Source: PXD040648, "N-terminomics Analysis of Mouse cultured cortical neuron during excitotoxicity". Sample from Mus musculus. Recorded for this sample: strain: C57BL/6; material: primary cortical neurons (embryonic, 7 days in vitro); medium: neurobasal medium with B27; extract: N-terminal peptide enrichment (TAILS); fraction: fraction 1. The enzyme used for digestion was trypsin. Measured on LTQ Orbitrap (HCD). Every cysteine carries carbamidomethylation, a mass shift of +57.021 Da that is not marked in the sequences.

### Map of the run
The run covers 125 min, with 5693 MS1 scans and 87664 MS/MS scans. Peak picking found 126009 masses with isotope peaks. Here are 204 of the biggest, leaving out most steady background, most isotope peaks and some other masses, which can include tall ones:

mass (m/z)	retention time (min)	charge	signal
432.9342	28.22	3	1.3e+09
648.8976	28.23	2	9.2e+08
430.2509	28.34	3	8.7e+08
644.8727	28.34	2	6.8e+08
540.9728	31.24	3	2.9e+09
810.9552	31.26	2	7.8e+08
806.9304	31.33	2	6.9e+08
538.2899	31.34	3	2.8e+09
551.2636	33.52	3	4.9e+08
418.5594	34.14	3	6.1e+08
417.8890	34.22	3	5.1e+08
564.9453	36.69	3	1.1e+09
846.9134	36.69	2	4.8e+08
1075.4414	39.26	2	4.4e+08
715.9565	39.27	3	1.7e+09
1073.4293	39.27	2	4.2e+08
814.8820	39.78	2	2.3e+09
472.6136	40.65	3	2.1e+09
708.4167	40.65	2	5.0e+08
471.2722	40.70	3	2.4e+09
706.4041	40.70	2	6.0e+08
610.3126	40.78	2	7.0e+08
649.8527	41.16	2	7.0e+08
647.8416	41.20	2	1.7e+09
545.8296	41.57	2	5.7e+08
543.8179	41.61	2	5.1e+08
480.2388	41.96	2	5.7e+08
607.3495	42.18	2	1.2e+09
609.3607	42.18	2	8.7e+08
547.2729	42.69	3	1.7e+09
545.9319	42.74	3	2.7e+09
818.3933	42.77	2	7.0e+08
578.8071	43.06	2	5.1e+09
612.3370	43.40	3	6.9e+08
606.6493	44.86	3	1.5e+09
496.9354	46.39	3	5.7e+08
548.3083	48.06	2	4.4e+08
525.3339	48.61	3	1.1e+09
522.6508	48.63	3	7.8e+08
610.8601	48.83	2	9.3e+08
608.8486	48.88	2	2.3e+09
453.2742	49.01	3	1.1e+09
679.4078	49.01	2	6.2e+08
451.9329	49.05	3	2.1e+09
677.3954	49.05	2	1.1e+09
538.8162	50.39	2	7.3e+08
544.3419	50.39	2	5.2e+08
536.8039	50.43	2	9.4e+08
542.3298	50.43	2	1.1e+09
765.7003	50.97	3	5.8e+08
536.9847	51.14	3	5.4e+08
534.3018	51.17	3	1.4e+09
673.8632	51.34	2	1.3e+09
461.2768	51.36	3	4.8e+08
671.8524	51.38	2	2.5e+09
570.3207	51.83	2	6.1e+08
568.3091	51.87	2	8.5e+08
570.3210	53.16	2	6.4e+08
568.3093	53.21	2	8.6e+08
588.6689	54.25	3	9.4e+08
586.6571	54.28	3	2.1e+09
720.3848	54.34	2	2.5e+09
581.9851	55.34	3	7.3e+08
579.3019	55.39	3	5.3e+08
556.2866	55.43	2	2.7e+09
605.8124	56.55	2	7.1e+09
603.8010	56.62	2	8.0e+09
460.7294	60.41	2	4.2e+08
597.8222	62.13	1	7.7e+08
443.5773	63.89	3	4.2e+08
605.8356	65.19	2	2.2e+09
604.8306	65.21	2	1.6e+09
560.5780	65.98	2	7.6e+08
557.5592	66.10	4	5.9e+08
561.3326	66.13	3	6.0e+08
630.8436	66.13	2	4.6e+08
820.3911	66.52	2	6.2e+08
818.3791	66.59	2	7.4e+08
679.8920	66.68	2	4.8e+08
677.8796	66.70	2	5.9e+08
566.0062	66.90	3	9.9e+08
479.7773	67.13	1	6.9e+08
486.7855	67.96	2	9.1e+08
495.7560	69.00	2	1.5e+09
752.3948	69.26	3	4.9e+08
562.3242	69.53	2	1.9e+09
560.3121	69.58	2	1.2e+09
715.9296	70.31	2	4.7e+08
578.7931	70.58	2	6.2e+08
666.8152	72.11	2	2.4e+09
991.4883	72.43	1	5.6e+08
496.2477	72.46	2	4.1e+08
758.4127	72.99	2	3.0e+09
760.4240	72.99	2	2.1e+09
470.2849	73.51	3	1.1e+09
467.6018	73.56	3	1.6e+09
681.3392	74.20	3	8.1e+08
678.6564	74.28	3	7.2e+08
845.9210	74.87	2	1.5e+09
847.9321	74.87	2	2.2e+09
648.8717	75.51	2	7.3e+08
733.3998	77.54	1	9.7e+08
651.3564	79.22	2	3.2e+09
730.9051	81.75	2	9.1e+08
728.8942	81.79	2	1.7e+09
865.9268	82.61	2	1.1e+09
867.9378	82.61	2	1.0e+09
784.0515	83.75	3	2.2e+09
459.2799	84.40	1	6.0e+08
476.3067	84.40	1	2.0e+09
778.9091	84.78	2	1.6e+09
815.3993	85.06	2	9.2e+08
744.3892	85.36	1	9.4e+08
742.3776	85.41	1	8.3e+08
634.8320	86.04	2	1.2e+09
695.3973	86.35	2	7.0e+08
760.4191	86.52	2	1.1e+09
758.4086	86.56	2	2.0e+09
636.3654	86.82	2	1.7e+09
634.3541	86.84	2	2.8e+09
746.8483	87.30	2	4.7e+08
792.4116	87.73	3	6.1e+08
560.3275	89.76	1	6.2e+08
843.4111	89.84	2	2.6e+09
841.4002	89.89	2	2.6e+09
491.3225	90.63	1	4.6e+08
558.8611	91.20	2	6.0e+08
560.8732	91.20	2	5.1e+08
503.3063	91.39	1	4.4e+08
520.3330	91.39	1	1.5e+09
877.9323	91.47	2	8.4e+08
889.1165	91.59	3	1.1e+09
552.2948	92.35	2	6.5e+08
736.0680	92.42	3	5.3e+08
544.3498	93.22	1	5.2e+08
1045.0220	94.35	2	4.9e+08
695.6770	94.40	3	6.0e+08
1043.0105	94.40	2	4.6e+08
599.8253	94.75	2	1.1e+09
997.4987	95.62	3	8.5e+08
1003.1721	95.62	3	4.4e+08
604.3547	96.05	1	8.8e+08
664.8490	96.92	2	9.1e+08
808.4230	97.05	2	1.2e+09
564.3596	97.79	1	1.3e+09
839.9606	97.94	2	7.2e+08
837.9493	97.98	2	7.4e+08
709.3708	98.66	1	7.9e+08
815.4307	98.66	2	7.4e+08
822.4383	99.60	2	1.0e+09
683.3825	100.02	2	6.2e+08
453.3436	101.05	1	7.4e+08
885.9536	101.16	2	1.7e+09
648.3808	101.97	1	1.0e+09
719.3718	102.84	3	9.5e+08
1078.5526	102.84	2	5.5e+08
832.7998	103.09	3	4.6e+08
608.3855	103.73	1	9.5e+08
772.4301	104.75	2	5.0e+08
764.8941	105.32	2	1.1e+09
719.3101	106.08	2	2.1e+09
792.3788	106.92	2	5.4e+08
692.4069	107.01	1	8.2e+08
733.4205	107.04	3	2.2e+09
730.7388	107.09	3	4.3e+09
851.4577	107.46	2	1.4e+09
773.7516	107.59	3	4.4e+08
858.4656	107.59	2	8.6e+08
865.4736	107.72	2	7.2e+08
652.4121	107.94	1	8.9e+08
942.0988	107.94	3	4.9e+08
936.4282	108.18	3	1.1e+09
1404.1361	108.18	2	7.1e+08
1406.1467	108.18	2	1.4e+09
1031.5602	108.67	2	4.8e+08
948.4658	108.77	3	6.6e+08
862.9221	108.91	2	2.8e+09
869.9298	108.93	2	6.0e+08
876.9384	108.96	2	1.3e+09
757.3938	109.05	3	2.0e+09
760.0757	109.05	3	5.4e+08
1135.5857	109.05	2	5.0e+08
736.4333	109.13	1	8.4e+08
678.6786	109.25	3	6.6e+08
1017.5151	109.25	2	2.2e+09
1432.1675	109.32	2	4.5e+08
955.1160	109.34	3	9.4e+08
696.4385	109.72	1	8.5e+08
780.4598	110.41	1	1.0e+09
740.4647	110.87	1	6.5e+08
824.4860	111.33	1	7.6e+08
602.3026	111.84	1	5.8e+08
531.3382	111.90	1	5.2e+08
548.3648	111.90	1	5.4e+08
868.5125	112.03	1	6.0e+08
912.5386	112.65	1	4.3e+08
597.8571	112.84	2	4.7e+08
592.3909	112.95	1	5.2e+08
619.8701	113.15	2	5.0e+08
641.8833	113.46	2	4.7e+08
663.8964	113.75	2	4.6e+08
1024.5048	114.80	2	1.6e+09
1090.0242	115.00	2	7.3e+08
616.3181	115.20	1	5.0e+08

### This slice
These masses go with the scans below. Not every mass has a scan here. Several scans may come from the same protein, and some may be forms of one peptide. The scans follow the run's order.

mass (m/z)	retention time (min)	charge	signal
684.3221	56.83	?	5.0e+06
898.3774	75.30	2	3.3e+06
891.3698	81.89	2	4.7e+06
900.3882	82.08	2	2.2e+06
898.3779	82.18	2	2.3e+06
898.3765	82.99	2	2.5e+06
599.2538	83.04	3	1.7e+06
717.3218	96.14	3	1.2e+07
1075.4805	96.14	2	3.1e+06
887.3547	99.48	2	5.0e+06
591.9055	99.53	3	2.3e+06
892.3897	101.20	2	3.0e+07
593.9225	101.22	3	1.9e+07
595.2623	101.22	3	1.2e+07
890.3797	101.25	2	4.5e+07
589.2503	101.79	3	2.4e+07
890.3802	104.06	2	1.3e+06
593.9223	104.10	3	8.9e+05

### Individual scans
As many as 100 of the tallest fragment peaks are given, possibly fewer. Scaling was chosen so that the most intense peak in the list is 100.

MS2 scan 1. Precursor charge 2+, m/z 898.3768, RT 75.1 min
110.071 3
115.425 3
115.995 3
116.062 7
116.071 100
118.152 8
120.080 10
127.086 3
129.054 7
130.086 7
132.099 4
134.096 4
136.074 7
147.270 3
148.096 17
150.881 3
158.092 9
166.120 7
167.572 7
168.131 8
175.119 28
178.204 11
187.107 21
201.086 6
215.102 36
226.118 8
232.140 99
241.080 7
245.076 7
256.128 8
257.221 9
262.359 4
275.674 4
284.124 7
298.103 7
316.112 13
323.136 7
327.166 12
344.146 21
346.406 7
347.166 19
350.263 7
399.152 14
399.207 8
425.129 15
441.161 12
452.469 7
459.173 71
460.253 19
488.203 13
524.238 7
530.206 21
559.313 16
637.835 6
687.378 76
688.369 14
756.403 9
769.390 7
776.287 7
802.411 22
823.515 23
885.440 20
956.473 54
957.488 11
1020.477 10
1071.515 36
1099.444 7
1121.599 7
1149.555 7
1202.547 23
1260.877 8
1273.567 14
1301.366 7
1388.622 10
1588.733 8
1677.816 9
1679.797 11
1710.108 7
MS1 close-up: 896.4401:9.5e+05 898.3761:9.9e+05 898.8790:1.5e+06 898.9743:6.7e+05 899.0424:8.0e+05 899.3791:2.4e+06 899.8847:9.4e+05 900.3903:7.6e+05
Proposed peptides:
#1 [Dimethyl]-DAEDAMDAM[Oxidation]DGAVLDGR, good
Source protein: Serine/arginine-rich splicing factor 2 (Srsf2, Q62093)
Peaks accounted for: y1 +R (175.119) | y2 +G (232.140) | y3 +D (347.166) | y4 +L (460.253) | y5 +V (559.313) | y7 +GA (687.378) | y8 +D (802.411) | y10 +AM[Oxidation] (1020.477) | b2 +[Dimethyl]-DA (215.102) | b3 +E (344.146) | b4 +D (459.173) | b5 +A (530.206) | b7 +MD (776.287) | y1-NH3 (158.092) | y9-CH4SO (885.440) | y10-CH4SO (956.473) | y12-CH4SO (1202.547) | b4-H2O (441.161) | a1 (116.071) | a2 (187.107) | internal AE (201.086) | internal ED (245.076) | internal AED-H2O (298.103) | internal AED (316.112)

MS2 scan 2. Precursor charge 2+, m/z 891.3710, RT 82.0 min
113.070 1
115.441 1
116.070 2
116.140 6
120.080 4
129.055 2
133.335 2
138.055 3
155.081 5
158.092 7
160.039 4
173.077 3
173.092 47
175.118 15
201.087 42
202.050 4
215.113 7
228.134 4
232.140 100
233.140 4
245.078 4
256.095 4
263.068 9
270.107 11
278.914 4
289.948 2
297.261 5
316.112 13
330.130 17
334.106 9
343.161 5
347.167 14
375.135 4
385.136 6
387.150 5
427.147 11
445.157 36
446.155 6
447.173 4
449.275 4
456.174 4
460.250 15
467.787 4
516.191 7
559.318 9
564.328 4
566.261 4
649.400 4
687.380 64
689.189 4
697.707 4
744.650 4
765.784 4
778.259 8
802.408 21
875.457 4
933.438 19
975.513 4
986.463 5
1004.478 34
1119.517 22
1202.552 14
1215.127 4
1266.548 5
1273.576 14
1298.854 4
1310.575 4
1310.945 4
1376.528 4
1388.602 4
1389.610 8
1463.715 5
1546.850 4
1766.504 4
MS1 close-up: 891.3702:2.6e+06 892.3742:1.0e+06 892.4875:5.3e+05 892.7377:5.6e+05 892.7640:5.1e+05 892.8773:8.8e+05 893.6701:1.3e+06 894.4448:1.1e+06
Proposed peptides: no reliable match

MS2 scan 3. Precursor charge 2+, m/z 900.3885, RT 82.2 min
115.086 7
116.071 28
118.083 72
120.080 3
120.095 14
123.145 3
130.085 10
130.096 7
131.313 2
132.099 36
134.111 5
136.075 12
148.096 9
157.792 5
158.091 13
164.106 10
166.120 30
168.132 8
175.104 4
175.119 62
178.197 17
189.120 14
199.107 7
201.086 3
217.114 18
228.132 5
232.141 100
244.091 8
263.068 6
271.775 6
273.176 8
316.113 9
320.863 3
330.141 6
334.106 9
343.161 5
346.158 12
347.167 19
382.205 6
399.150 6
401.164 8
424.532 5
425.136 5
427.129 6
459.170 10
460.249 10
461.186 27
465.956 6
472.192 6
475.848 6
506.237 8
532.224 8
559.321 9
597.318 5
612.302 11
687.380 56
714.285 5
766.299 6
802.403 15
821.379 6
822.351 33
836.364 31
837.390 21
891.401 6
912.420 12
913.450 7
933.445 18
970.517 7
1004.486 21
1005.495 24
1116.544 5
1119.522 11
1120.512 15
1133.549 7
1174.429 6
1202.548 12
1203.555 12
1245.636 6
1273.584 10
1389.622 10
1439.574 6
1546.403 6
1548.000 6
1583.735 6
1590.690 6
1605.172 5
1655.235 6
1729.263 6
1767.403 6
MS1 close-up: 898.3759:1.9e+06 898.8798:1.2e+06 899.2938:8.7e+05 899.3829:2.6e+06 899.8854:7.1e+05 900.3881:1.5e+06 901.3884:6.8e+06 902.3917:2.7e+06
Against scan 1, this peptide measures about 4.02 Da heavier. The peaks in common include scan 1's y1, y2, y3, y4, y5, y7 and y8.
Proposed peptides:
#1 [Dimethyl:2H(4)]-DAEDAM[Oxidation]DAMDGAVLDGR, good
Source protein: Serine/arginine-rich splicing factor 2 (Srsf2, Q62093)
Peaks accounted for: y1 +R (175.119) | y2 +G (232.141) | y3 +D (347.167) | y4 +L (460.249) | y5 +V (559.321) | y7 +GA (687.380) | y8 +D (802.403) | y9 +M (933.445) | y10 +A (1004.486) | y11 +D (1119.522) | y1-NH3 (158.091) | y3-NH3 (330.141) | y12-CH4SO (1202.548) | y13-CH4SO (1273.584) | b14-CH4SO (1389.622) | a1 (120.095) | internal GAV (228.132) | internal DGA (244.091) | internal AED (316.113) | internal DAM[Oxidation] (334.106) | internal DGAV (343.161) | y10 isotope (1005.495) | y12-CH4SO isotope (1203.555)

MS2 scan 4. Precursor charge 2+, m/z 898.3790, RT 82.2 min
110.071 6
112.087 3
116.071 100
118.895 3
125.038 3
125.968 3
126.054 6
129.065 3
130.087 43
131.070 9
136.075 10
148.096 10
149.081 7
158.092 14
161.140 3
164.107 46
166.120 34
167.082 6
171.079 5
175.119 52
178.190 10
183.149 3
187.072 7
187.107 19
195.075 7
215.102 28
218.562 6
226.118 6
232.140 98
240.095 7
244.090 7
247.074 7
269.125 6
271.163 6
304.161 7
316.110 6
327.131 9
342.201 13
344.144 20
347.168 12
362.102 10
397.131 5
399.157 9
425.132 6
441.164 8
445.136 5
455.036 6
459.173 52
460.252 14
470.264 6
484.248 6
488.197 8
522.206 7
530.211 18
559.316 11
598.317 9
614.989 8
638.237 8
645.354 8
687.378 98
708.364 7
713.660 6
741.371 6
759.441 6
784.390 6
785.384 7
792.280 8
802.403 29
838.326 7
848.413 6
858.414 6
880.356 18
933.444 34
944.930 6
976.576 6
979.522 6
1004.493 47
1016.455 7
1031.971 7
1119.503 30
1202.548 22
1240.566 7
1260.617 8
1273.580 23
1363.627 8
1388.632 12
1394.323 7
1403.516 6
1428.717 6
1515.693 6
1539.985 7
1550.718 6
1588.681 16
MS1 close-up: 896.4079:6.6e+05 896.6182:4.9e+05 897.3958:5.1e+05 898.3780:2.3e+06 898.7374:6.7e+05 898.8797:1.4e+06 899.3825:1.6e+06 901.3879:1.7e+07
Same precursor as scan 1, but 7 min later. A modification may sit on another residue here, which would move the fragments between the two sites. Shared peaks include scan 1's b5, y1, y2, y3, y4, y5, y7 and y8.
Proposed peptides:
#1 [Dimethyl]-DAEDAM[Oxidation]DAMDGAVLDGR, good
Source protein: Serine/arginine-rich splicing factor 2 (Srsf2, Q62093)
Peaks accounted for: y1 +R (175.119) | y2 +G (232.140) | y3 +D (347.168) | y4 +L (460.252) | y5 +V (559.316) | y7 +GA (687.378) | y8 +D (802.403) | y9 +M (933.444) | y10 +A (1004.493) | y11 +D (1119.503) | b2 +[Dimethyl]-DA (215.102) | b3 +E (344.144) | b4 +D (459.173) | b5 +A (530.211) | b7 +M[Oxidation]D (792.280) | y1-NH3 (158.092) | y8-H2O (784.390) | y8-NH3 (785.384) | y12-CH4SO (1202.548) | y13-CH4SO (1273.580) | y16-CH4SO (1588.681) | b4-H2O (441.164) | a1 (116.071) | a2 (187.107) | internal GA (129.065) | internal DA (187.072) | internal MD (247.074) | R-NH3 immonium (112.087)

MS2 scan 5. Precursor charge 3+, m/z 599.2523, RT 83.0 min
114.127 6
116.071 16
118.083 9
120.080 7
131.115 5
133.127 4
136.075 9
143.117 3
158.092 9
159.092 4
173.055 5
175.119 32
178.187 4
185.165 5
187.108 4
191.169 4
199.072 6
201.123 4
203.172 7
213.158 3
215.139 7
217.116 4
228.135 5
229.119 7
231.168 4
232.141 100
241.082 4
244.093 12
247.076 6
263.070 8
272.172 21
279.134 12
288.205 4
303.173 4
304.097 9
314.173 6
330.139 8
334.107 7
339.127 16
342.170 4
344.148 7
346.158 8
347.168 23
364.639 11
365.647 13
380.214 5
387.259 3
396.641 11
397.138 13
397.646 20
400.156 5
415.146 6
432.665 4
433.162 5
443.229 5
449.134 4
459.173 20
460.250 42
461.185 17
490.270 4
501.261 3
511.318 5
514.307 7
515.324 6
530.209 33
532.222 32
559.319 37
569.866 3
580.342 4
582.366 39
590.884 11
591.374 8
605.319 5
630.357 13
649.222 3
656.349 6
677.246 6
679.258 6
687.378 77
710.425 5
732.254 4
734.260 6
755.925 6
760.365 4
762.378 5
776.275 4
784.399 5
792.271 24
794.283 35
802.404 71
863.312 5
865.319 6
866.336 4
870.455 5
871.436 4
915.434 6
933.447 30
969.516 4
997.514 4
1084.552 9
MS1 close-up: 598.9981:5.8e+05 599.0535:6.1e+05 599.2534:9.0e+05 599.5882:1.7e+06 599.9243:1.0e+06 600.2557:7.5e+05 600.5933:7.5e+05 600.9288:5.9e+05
Proposed peptides: no reliable match

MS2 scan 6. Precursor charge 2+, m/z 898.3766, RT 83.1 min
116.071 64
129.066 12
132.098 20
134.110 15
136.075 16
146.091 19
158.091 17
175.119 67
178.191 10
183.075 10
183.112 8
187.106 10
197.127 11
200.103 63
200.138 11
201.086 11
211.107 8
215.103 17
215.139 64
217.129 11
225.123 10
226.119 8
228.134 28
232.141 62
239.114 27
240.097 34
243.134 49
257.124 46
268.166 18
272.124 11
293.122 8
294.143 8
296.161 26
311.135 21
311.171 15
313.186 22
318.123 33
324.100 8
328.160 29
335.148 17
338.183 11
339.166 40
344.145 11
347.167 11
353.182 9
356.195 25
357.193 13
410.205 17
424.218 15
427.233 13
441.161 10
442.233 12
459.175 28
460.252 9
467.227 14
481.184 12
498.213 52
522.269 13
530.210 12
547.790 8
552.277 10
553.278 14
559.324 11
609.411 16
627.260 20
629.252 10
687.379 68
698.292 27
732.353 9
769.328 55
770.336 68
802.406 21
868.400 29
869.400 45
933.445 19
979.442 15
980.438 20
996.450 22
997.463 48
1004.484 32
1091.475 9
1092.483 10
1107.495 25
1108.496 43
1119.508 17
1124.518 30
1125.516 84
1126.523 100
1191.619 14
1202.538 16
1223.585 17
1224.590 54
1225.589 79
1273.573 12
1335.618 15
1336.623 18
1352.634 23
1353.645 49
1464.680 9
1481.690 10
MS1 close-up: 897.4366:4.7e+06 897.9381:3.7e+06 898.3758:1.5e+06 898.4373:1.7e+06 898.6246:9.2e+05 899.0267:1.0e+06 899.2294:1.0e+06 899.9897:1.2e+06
Same precursor as scan 1, but 8 min later. A modification may sit on another residue here, which would move the fragments between the two sites. The peaks in common include scan 1's b5, y1, y2, y3, y4, y5, y7 and y8.
Proposed peptides:
#1 [Dimethyl]-DAEDAM[Oxidation]DAMDGAVLDGR, good
Source protein: Serine/arginine-rich splicing factor 2 (Srsf2, Q62093)
Peaks accounted for: y1 +R (175.119) | y2 +G (232.141) | y3 +D (347.167) | y4 +L (460.252) | y5 +V (559.324) | y7 +GA (687.379) | y8 +D (802.406) | y9 +M (933.445) | y9²⁺ (467.227) | y10 +A (1004.484) | y11 +D (1119.508) | b2 +[Dimethyl]-DA (215.103) | b3 +E (344.145) | b4 +D (459.175) | b5 +A (530.210) | y1-NH3 (158.091) | b4-H2O (441.161) | a1 (116.071) | a2 (187.106) | internal GAV (228.134)

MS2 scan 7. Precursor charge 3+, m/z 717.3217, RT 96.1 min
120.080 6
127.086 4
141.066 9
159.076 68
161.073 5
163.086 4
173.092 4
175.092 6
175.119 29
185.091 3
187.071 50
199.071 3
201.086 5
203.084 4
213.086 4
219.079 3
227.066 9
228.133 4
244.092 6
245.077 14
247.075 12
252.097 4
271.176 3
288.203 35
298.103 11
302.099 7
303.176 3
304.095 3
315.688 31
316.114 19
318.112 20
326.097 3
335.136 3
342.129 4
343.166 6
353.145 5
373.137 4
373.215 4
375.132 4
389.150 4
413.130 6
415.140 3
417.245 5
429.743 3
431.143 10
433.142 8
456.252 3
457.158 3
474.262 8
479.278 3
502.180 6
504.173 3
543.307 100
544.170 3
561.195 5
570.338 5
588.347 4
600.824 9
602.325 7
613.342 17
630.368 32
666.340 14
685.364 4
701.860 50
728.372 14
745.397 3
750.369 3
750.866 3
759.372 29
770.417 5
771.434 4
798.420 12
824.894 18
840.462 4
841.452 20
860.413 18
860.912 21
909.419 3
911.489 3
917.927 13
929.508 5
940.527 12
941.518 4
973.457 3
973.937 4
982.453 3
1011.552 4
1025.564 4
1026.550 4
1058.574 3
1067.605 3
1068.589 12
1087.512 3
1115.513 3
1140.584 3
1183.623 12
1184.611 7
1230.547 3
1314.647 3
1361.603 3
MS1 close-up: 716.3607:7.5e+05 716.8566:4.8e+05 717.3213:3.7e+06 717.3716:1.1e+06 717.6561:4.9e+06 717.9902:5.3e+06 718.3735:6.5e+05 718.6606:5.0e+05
Proposed peptides:
#1 DAEDAMDAMDGAVLDGRELR, firm
Source protein: Serine/arginine-rich splicing factor 2 (Srsf2, Q62093)
Peaks accounted for: y1 +R (175.119) | y2 +L (288.203) | y3 +E (417.245) | y5 +GR (630.368) | y5²⁺ (315.688) | y6 +D (745.397) | y7²⁺ +L (429.743) | y8²⁺ +V (479.278) | y10²⁺ +GA (543.307) | y11²⁺ +D (600.824) | y12²⁺ +M (666.340) | y13²⁺ +A (701.860) | y14²⁺ +D (759.372) | y15²⁺ +M (824.894) | y16²⁺ +A (860.413) | y17²⁺ +D (917.927) | y18²⁺ +E (982.453) | b2 +DA (187.071) | b3 +E (316.114) | b4 +D (431.143) | b5 +A (502.180) | y2-NH3 (271.176) | y5-NH3 (613.342) | y6-NH3 (728.372) | y7-H2O (840.462) | y7-NH3 (841.452) | y8-NH3 (940.527) | y9-NH3 (1011.552) | y10-H2O (1067.605) | y10-NH3 (1068.589) | y12-NH3 (1314.647) | y14-H2O²⁺ (750.369) | y14-NH3²⁺ (750.866) | y17-NH3²⁺ (909.419) | y18-NH3²⁺ (973.937) | b3-H2O (298.103) | b4-H2O (413.130) | a2 (159.076) | internal AE-CO (173.092) | internal AM-CO (175.092) | internal AE (201.086) | internal AM (203.084) | internal MD-CO (219.079) | internal ED-H2O (227.066) | internal GAV (228.133) | internal DGA (244.092) | internal ED (245.077) | internal MD (247.075) | internal MDG (304.095) | internal DAM (318.112) | internal AMDG (375.132) | internal AMDA (389.150) | internal DAMD (433.142) | y16²⁺ isotope (860.912)

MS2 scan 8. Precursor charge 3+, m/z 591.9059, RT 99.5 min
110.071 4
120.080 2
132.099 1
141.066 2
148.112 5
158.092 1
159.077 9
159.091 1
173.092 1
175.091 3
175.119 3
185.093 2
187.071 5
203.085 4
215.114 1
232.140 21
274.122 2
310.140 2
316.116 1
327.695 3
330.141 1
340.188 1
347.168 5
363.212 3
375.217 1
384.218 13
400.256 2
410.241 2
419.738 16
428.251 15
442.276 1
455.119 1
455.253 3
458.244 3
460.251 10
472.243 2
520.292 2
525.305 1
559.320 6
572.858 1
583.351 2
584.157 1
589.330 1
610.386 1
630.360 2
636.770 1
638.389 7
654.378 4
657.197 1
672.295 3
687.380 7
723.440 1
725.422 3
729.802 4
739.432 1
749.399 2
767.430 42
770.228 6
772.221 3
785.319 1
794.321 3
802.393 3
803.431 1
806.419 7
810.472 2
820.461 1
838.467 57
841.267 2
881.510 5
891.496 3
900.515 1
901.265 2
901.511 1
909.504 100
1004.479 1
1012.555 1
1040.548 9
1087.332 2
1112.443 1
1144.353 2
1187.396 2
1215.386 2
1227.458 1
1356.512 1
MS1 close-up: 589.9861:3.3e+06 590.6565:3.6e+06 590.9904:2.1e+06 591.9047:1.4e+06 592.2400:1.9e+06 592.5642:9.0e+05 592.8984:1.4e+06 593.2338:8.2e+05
Relative to scan 7, this peptide measures about 376.25 Da lighter. Shared peaks include scan 7's b2, b3 and y1. Moved by the same mass, divided by the ion's charge: scan 7's y15²⁺ to 636.770 (y12²⁺ here), y16²⁺ to 672.295 (y13²⁺ here), y17²⁺ to 729.802 (y14²⁺ here), y18²⁺ to 794.321 (y15²⁺ here).
Proposed peptides:
#1 DAEDAMDAMDGAVLDGR plus a sodium ion in place of a proton (+21.982 Da), site not determined, good
Source protein: Serine/arginine-rich splicing factor 2 (Srsf2, Q62093)
Peaks accounted for: y1 +R (175.119) | y2 +G (232.140) | y3 +D (347.168) | y4 +L (460.251) | y5 +V (559.320) | y6 +A (630.360) | y7 +G (687.380) | y10 +AMD (1004.479) | y12²⁺ +MD[Cation:Na] (636.770) | y13²⁺ +A (672.295) | y14²⁺ +D (729.802) | y15²⁺ +E (794.321) | b2 +DA (187.071) | b3 +E (316.116) | b7 (770.228) | b8 +A (841.267) | b10 +MD (1087.332) | b11 +G (1144.353) | b12 +A (1215.386) | y1-NH3 (158.092) | y2-NH3 (215.114) | y3-NH3 (330.141) | y15-H2O²⁺ (785.319) | a2 (159.077) | a12 (1187.396) | internal DAMD[Cation:Na] (455.119)

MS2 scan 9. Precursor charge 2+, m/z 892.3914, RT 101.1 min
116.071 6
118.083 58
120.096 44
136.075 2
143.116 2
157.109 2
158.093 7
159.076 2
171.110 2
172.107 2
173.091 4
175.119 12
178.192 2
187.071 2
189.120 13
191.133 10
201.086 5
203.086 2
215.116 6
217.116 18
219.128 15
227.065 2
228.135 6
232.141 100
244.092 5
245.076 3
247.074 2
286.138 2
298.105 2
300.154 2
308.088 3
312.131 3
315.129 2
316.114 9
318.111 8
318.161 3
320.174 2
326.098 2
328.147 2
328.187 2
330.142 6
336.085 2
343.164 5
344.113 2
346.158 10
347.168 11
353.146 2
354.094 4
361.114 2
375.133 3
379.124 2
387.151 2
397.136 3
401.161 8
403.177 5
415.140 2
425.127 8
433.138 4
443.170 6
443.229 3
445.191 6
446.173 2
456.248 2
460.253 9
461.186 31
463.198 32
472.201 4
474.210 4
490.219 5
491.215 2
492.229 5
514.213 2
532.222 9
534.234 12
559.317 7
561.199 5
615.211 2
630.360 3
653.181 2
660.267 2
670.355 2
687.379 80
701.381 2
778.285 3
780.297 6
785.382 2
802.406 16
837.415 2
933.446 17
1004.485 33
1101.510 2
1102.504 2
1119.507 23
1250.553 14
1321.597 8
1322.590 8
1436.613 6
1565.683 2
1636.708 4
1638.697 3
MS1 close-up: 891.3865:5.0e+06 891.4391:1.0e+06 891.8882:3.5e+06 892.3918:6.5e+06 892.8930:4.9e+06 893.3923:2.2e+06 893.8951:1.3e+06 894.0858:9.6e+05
Against scan 3, this peptide measures about 15.99 Da lighter. Recurring here: that scan's y3, y4, y5, y7, y8, y9, y10 and y11.
Proposed peptides:
#1 [Dimethyl:2H(4)]-DAEDAMDAMDGAVLDGR, good
Source protein: Serine/arginine-rich splicing factor 2 (Srsf2, Q62093)
Peaks accounted for: y1 +R (175.119) | y2 +G (232.141) | y3 +D (347.168) | y4 +L (460.253) | y5 +V (559.317) | y6 +A (630.360) | y7 +G (687.379) | y8 +D (802.406) | y9 +M (933.446) | y10 +A (1004.485) | y11 +D (1119.507) | y12 +M (1250.553) | y13 +A (1321.597) | y14 +D (1436.613) | y16 +AE (1636.708) | b2 +[Dimethyl:2H(4)]-DA (219.128) | b4 +ED (463.198) | b5 +A (534.234) | b7 +MD (780.297) | y1-H2O (157.109) | y1-NH3 (158.093) | y2-NH3 (215.116) | y3-NH3 (330.142) | y4-NH3 (443.229) | y7-NH3 (670.355) | y8-NH3 (785.382) | y11-H2O (1101.510) | b4-H2O (445.191) | a1 (120.096) | a2 (191.133) | a3 (320.174) | internal DA-CO (159.076) | internal AE-CO (173.091) | internal DA (187.071) | internal AE (201.086) | internal AM (203.086) | internal ED-H2O (227.065) | internal GAV (228.135) | internal DGA (244.092) | internal ED (245.076) | internal MD (247.074) | internal LDG (286.138) | internal AED-H2O (298.105) | internal AED (316.114) | internal DAM (318.111) | internal VLD (328.187) | internal DGAV (343.164) | internal AMDG (375.133) | internal AEDA (387.151) | internal DAMD (433.138) | y13 isotope (1322.590)

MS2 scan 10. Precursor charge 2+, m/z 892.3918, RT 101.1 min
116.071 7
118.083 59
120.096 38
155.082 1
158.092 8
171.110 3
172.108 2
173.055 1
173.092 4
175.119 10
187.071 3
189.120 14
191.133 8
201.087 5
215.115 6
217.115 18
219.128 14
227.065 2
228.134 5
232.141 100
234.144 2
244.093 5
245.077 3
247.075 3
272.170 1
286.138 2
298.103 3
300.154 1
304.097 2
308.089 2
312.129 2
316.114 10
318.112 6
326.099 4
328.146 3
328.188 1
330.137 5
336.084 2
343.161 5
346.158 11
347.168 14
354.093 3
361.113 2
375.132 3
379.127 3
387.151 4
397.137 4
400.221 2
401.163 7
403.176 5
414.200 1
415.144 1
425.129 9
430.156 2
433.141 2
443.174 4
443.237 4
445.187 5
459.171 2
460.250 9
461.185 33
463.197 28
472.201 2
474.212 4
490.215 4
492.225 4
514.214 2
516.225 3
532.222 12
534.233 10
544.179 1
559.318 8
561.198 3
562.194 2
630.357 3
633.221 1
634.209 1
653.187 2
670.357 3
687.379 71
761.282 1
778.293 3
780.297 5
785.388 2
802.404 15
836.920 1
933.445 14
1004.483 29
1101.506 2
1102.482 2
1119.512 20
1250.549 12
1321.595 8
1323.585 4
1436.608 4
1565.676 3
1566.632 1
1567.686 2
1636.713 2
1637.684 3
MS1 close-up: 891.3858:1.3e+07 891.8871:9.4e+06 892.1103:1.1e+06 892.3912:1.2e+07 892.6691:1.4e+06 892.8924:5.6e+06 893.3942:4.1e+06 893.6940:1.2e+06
Same precursor as scan 9 and at about the same time. Recurring here: that scan's y7, y8, y9, y10, y11, y12, y13 and y14.
Proposed peptides:
#1 [Dimethyl:2H(4)]-DAEDAMDAMDGAVLDGR, good
Source protein: Serine/arginine-rich splicing factor 2 (Srsf2, Q62093)
Peaks accounted for: y1 +R (175.119) | y2 +G (232.141) | y3 +D (347.168) | y4 +L (460.250) | y5 +V (559.318) | y6 +A (630.357) | y7 +G (687.379) | y8 +D (802.404) | y9 +M (933.445) | y10 +A (1004.483) | y11 +D (1119.512) | y12 +M (1250.549) | y13 +A (1321.595) | y14 +D (1436.608) | b2 +[Dimethyl:2H(4)]-DA (219.128) | b4 +ED (463.197) | b5 +A (534.233) | b7 +MD (780.297) | y1-NH3 (158.092) | y2-NH3 (215.115) | y3-NH3 (330.137) | y7-NH3 (670.357) | y11-H2O (1101.506) | y11-NH3 (1102.482) | b4-H2O (445.187) | b5-H2O (516.225) | a1 (120.096) | a2 (191.133) | internal DG (173.055) | internal AE-CO (173.092) | internal DA (187.071) | internal AE (201.087) | internal ED-H2O (227.065) | internal GAV (228.134) | internal DGA (244.093) | internal ED (245.077) | internal MD (247.075) | internal LDG (286.138) | internal AED-H2O (298.103) | internal MDG (304.097) | internal AED (316.114) | internal DAM (318.112) | internal VLD (328.188) | internal DGAV (343.161) | internal AMDG (375.132) | internal AEDA (387.151) | internal DAMD (433.141)

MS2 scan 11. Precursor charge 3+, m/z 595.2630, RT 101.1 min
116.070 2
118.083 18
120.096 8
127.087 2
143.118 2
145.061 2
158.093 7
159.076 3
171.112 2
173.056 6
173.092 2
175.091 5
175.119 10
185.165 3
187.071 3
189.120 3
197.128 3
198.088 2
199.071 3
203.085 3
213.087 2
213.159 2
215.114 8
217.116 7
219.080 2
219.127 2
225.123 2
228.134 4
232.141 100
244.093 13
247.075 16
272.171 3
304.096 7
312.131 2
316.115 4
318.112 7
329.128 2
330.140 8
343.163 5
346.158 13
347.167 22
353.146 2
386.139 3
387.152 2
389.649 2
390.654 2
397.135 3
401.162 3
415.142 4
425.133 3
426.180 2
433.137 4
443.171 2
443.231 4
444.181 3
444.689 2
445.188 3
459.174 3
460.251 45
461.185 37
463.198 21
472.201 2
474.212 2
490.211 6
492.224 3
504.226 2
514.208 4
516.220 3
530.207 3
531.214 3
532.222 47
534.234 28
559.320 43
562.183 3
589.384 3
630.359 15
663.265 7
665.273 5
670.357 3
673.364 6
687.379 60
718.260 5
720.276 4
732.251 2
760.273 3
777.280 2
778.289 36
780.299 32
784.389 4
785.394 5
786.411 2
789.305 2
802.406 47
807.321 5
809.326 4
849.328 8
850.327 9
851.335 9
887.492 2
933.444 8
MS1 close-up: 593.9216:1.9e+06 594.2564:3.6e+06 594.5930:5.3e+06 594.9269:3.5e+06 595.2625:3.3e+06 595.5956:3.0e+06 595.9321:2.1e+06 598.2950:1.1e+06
Same neutral mass as scan 9, at another charge and at about the same time. Recurring here: that scan's y2, y3, y4, y5, y6, y7, y8 and y9.
Proposed peptides:
#1 [Dimethyl:2H(4)]-DAEDAMDAMDGAVLDGR, good
Source protein: Serine/arginine-rich splicing factor 2 (Srsf2, Q62093)
Peaks accounted for: y1 +R (175.119) | y2 +G (232.141) | y3 +D (347.167) | y4 +L (460.251) | y5 +V (559.320) | y6 +A (630.359) | y7 +G (687.379) | y8 +D (802.406) | y9 +M (933.444) | b2 +[Dimethyl:2H(4)]-DA (219.127) | b4 +ED (463.198) | b5 +A (534.234) | b6 +M (665.273) | b7 +D (780.299) | b8 +A (851.335) | y1-NH3 (158.093) | y2-NH3 (215.114) | y3-NH3 (330.140) | y7-NH3 (670.357) | y8-H2O (784.389) | b4-H2O (445.188) | b5-H2O (516.220) | a1 (120.096) | internal AV-CO (143.118) | internal DG-CO (145.061) | internal DA-CO (159.076) | internal AV (171.112) | internal DG (173.056) | internal AM-CO (175.091) | internal VL-CO (185.165) | internal DA (187.071) | internal AM (203.085) | internal VL (213.159) | internal MD-CO (219.080) | internal GAV (228.134) | internal DGA (244.093) | internal MD (247.075) | internal MDG (304.096) | internal AED (316.115) | internal DAM (318.112) | internal DGAV (343.163) | internal AEDA (387.152) | internal DAMD (433.137)

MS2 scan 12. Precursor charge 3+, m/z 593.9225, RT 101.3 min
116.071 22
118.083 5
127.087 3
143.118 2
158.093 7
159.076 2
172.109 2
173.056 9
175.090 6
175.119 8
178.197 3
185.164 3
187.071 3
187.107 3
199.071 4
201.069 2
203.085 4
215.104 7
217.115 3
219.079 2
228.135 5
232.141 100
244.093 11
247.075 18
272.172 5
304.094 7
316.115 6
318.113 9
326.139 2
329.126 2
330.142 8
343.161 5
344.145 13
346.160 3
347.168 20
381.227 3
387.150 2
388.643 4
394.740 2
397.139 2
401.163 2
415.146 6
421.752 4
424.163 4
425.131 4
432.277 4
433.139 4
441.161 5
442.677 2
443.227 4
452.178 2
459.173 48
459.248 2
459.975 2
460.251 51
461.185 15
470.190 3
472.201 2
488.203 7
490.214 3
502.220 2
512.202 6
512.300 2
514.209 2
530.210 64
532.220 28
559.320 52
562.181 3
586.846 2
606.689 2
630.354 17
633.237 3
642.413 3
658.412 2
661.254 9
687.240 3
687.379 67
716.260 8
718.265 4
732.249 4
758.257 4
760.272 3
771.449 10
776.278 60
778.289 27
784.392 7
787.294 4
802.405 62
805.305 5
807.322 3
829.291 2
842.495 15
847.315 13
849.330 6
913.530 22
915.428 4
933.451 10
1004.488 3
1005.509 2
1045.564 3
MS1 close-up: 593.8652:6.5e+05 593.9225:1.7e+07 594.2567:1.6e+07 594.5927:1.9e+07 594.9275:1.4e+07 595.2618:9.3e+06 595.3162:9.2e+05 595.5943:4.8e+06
Proposed peptides: unassigned

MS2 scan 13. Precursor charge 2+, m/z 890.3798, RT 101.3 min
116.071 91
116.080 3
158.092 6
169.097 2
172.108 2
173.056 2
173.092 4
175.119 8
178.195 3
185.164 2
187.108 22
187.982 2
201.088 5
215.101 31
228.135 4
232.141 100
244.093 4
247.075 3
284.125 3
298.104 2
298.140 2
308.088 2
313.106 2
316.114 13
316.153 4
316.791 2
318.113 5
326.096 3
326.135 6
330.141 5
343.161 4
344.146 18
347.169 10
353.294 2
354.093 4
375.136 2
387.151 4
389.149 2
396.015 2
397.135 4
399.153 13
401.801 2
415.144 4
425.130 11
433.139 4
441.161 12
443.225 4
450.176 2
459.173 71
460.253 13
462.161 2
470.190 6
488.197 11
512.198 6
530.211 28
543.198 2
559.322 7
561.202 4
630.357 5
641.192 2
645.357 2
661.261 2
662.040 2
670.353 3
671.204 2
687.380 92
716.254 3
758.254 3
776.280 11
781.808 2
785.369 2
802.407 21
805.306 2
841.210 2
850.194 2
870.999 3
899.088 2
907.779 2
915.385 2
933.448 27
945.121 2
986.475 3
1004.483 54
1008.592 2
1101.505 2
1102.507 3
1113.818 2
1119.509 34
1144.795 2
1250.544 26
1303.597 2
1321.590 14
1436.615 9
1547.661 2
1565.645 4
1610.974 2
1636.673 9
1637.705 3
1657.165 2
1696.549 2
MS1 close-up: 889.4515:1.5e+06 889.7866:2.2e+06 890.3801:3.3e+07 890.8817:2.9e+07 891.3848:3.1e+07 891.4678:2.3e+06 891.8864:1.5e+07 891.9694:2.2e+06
Relative to scan 6, the neutral mass is about 15.99 Da lighter. Shared peaks include scan 6's y3, y4, y5, y7, y8, y9, y10 and y11.
Proposed peptides:
#1 [Dimethyl]-DAEDAMDAMDGAVLDGR, good
Source protein: Serine/arginine-rich splicing factor 2 (Srsf2, Q62093)
Peaks accounted for: y1 +R (175.119) | y2 +G (232.141) | y3 +D (347.169) | y4 +L (460.253) | y5 +V (559.322) | y6 +A (630.357) | y7 +G (687.380) | y8 +D (802.407) | y9 +M (933.448) | y10 +A (1004.483) | y11 +D (1119.509) | y12 +M (1250.544) | y13 +A (1321.590) | y14 +D (1436.615) | y15 +E (1565.645) | b2 +[Dimethyl]-DA (215.101) | b3 +E (344.146) | b4 +D (459.173) | b5 +A (530.211) | b7 +MD (776.280) | y1-NH3 (158.092) | y3-NH3 (330.141) | y4-NH3 (443.225) | y7-NH3 (670.353) | y10-H2O (986.475) | y11-H2O (1101.505) | y15-H2O (1547.661) | b3-H2O (326.135) | b4-H2O (441.161) | b5-H2O (512.198) | a1 (116.071) | a2 (187.108) | a3 (316.153) | internal DG (173.056) | internal AE-CO (173.092) | internal AE (201.088) | internal GAV (228.135) | internal DGA (244.093) | internal MD (247.075) | internal AED-H2O (298.104) | internal AED (316.114) | internal DAM (318.113) | internal DGAV (343.161) | internal AMDG (375.136) | internal AEDA (387.151) | internal AMDA (389.149) | internal DAMD (433.139) | y11-H2O isotope (1102.507)

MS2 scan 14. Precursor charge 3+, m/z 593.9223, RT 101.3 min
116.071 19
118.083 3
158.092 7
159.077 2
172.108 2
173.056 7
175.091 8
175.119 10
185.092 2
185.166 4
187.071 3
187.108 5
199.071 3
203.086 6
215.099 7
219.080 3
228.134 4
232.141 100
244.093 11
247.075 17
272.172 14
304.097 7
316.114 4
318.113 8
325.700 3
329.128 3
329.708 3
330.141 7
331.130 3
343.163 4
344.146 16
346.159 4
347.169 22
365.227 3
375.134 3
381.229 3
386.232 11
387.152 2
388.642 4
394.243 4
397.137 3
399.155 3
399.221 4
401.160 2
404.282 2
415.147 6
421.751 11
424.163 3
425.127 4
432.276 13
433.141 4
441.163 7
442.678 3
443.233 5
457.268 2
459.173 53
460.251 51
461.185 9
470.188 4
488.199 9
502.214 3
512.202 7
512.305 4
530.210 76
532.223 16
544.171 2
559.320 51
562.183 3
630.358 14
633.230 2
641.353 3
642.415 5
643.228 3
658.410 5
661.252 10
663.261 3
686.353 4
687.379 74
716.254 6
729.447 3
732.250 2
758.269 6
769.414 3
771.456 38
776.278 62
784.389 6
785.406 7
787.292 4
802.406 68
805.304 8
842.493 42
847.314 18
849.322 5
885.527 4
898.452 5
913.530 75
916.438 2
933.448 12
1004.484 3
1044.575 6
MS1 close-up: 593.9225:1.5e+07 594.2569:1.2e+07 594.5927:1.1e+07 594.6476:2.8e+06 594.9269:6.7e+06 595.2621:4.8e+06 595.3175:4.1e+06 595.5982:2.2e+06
Proposed peptides: not identified

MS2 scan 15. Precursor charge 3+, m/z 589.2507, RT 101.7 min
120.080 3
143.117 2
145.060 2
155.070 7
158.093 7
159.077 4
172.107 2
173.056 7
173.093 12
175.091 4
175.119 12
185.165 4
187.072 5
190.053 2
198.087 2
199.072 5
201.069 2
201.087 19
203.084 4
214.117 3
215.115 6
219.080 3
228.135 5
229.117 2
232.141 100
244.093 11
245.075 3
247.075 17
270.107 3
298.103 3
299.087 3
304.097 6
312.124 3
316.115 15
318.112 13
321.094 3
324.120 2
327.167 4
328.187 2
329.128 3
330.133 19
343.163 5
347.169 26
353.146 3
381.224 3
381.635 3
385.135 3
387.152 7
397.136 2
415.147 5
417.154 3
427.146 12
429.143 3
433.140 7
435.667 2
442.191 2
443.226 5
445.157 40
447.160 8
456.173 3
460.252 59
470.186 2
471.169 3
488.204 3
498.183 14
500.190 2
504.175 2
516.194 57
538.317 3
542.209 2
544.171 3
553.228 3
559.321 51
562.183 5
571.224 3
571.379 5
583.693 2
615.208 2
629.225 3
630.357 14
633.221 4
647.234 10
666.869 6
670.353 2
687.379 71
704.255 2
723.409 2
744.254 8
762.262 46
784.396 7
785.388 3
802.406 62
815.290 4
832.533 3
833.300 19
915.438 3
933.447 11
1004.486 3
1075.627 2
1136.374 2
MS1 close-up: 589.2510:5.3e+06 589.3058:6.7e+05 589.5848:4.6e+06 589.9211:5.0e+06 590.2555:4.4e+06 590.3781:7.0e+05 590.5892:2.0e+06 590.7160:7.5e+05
Proposed peptides: unassigned

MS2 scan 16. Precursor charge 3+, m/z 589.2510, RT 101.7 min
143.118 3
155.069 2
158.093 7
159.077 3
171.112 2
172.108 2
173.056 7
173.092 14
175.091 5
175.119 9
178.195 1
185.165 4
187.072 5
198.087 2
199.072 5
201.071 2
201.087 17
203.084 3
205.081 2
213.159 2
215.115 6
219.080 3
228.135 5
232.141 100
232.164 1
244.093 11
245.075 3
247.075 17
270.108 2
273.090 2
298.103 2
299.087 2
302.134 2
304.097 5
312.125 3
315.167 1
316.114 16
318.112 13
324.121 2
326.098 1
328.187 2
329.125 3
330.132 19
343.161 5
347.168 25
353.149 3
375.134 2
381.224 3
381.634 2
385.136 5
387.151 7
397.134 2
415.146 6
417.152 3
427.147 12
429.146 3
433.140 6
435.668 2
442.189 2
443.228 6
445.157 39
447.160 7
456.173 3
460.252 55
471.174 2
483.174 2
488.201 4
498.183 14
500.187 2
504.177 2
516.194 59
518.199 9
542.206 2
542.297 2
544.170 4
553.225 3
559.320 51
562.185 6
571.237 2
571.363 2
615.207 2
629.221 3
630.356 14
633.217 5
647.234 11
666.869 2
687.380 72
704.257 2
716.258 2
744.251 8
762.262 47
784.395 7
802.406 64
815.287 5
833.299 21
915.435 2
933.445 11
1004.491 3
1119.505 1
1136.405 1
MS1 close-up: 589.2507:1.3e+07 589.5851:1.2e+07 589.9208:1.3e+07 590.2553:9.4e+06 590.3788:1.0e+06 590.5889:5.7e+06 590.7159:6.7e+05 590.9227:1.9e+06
Proposed peptides: none found

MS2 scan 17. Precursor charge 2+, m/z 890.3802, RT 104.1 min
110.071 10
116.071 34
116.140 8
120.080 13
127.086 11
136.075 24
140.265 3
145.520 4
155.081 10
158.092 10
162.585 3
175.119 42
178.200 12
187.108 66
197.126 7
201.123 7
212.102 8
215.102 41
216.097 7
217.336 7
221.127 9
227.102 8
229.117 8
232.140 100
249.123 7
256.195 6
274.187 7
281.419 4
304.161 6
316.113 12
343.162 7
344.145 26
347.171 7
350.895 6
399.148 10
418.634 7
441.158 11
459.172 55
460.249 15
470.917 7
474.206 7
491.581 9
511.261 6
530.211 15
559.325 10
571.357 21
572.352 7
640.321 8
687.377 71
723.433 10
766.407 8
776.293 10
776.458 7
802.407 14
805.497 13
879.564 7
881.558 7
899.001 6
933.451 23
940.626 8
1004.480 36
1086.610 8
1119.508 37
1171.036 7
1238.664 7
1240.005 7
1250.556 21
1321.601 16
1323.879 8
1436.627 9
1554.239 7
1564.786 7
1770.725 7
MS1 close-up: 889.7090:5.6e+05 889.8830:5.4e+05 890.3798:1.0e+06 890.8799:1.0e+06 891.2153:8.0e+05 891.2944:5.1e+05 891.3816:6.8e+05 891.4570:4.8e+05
The same precursor as scan 13, but 3 min later. The peaks in common include that scan's y7, y8, y9, y10, y11, y12, y13 and y14.
Proposed peptides:
#1 [Dimethyl]-DAEDAMDAMDGAVLDGR, good
Source protein: Serine/arginine-rich splicing factor 2 (Srsf2, Q62093)
Peaks accounted for: y1 +R (175.119) | y2 +G (232.140) | y3 +D (347.171) | y4 +L (460.249) | y5 +V (559.325) | y7 +GA (687.377) | y8 +D (802.407) | y9 +M (933.451) | y10 +A (1004.480) | y11 +D (1119.508) | y12 +M (1250.556) | y13 +A (1321.601) | y14 +D (1436.627) | b2 +[Dimethyl]-DA (215.102) | b3 +E (344.145) | b4 +D (459.172) | b5 +A (530.211) | y1-NH3 (158.092) | b4-H2O (441.158) | a1 (116.071) | a2 (187.108) | internal LD-CO (201.123) | internal LD (229.117) | internal AED (316.113) | internal DGAV (343.162)

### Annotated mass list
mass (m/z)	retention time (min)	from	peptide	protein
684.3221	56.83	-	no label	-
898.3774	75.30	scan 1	[Dimethyl]-DAEDAMDAM[Oxidation]DGAVLDGR	Srsf2
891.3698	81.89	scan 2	no label	-
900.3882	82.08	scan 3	[Dimethyl:2H(4)]-DAEDAM[Oxidation]DAMDGAVLDGR	Srsf2
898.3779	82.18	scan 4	[Dimethyl]-DAEDAM[Oxidation]DAMDGAVLDGR	Srsf2
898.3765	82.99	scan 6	[Dimethyl]-DAEDAM[Oxidation]DAMDGAVLDGR	Srsf2
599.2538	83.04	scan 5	no label	-
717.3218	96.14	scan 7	DAEDAMDAMDGAVLDGRELR	Srsf2
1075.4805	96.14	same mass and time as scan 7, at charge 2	DAEDAMDAMDGAVLDGRELR	Srsf2
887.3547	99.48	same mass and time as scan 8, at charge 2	DAEDAMDAMDGAVLDGR and a sodium ion in place of a proton (+21.982 Da), position not fixed by the fragments	Srsf2
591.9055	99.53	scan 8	DAEDAMDAMDGAVLDGR plus a sodium ion in place of a proton (+21.982 Da), site not determined	Srsf2
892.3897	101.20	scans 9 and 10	[Dimethyl:2H(4)]-DAEDAMDAMDGAVLDGR	Srsf2
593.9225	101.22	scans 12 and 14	no label	-
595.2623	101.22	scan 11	[Dimethyl:2H(4)]-DAEDAMDAMDGAVLDGR	Srsf2
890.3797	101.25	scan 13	[Dimethyl]-DAEDAMDAMDGAVLDGR	Srsf2
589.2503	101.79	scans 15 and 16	no label	-
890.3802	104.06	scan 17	[Dimethyl]-DAEDAMDAMDGAVLDGR	Srsf2
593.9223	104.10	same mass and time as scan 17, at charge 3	[Dimethyl]-DAEDAMDAMDGAVLDGR	Srsf2

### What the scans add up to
- Scans 1, 3, 4, 6, 7, 8, 9, 10, 11, 13 and 17: 2 peptides of Serine/arginine-rich splicing factor 2 (Srsf2, Q62093). These scans cover residues 67-86 of its 221 residues.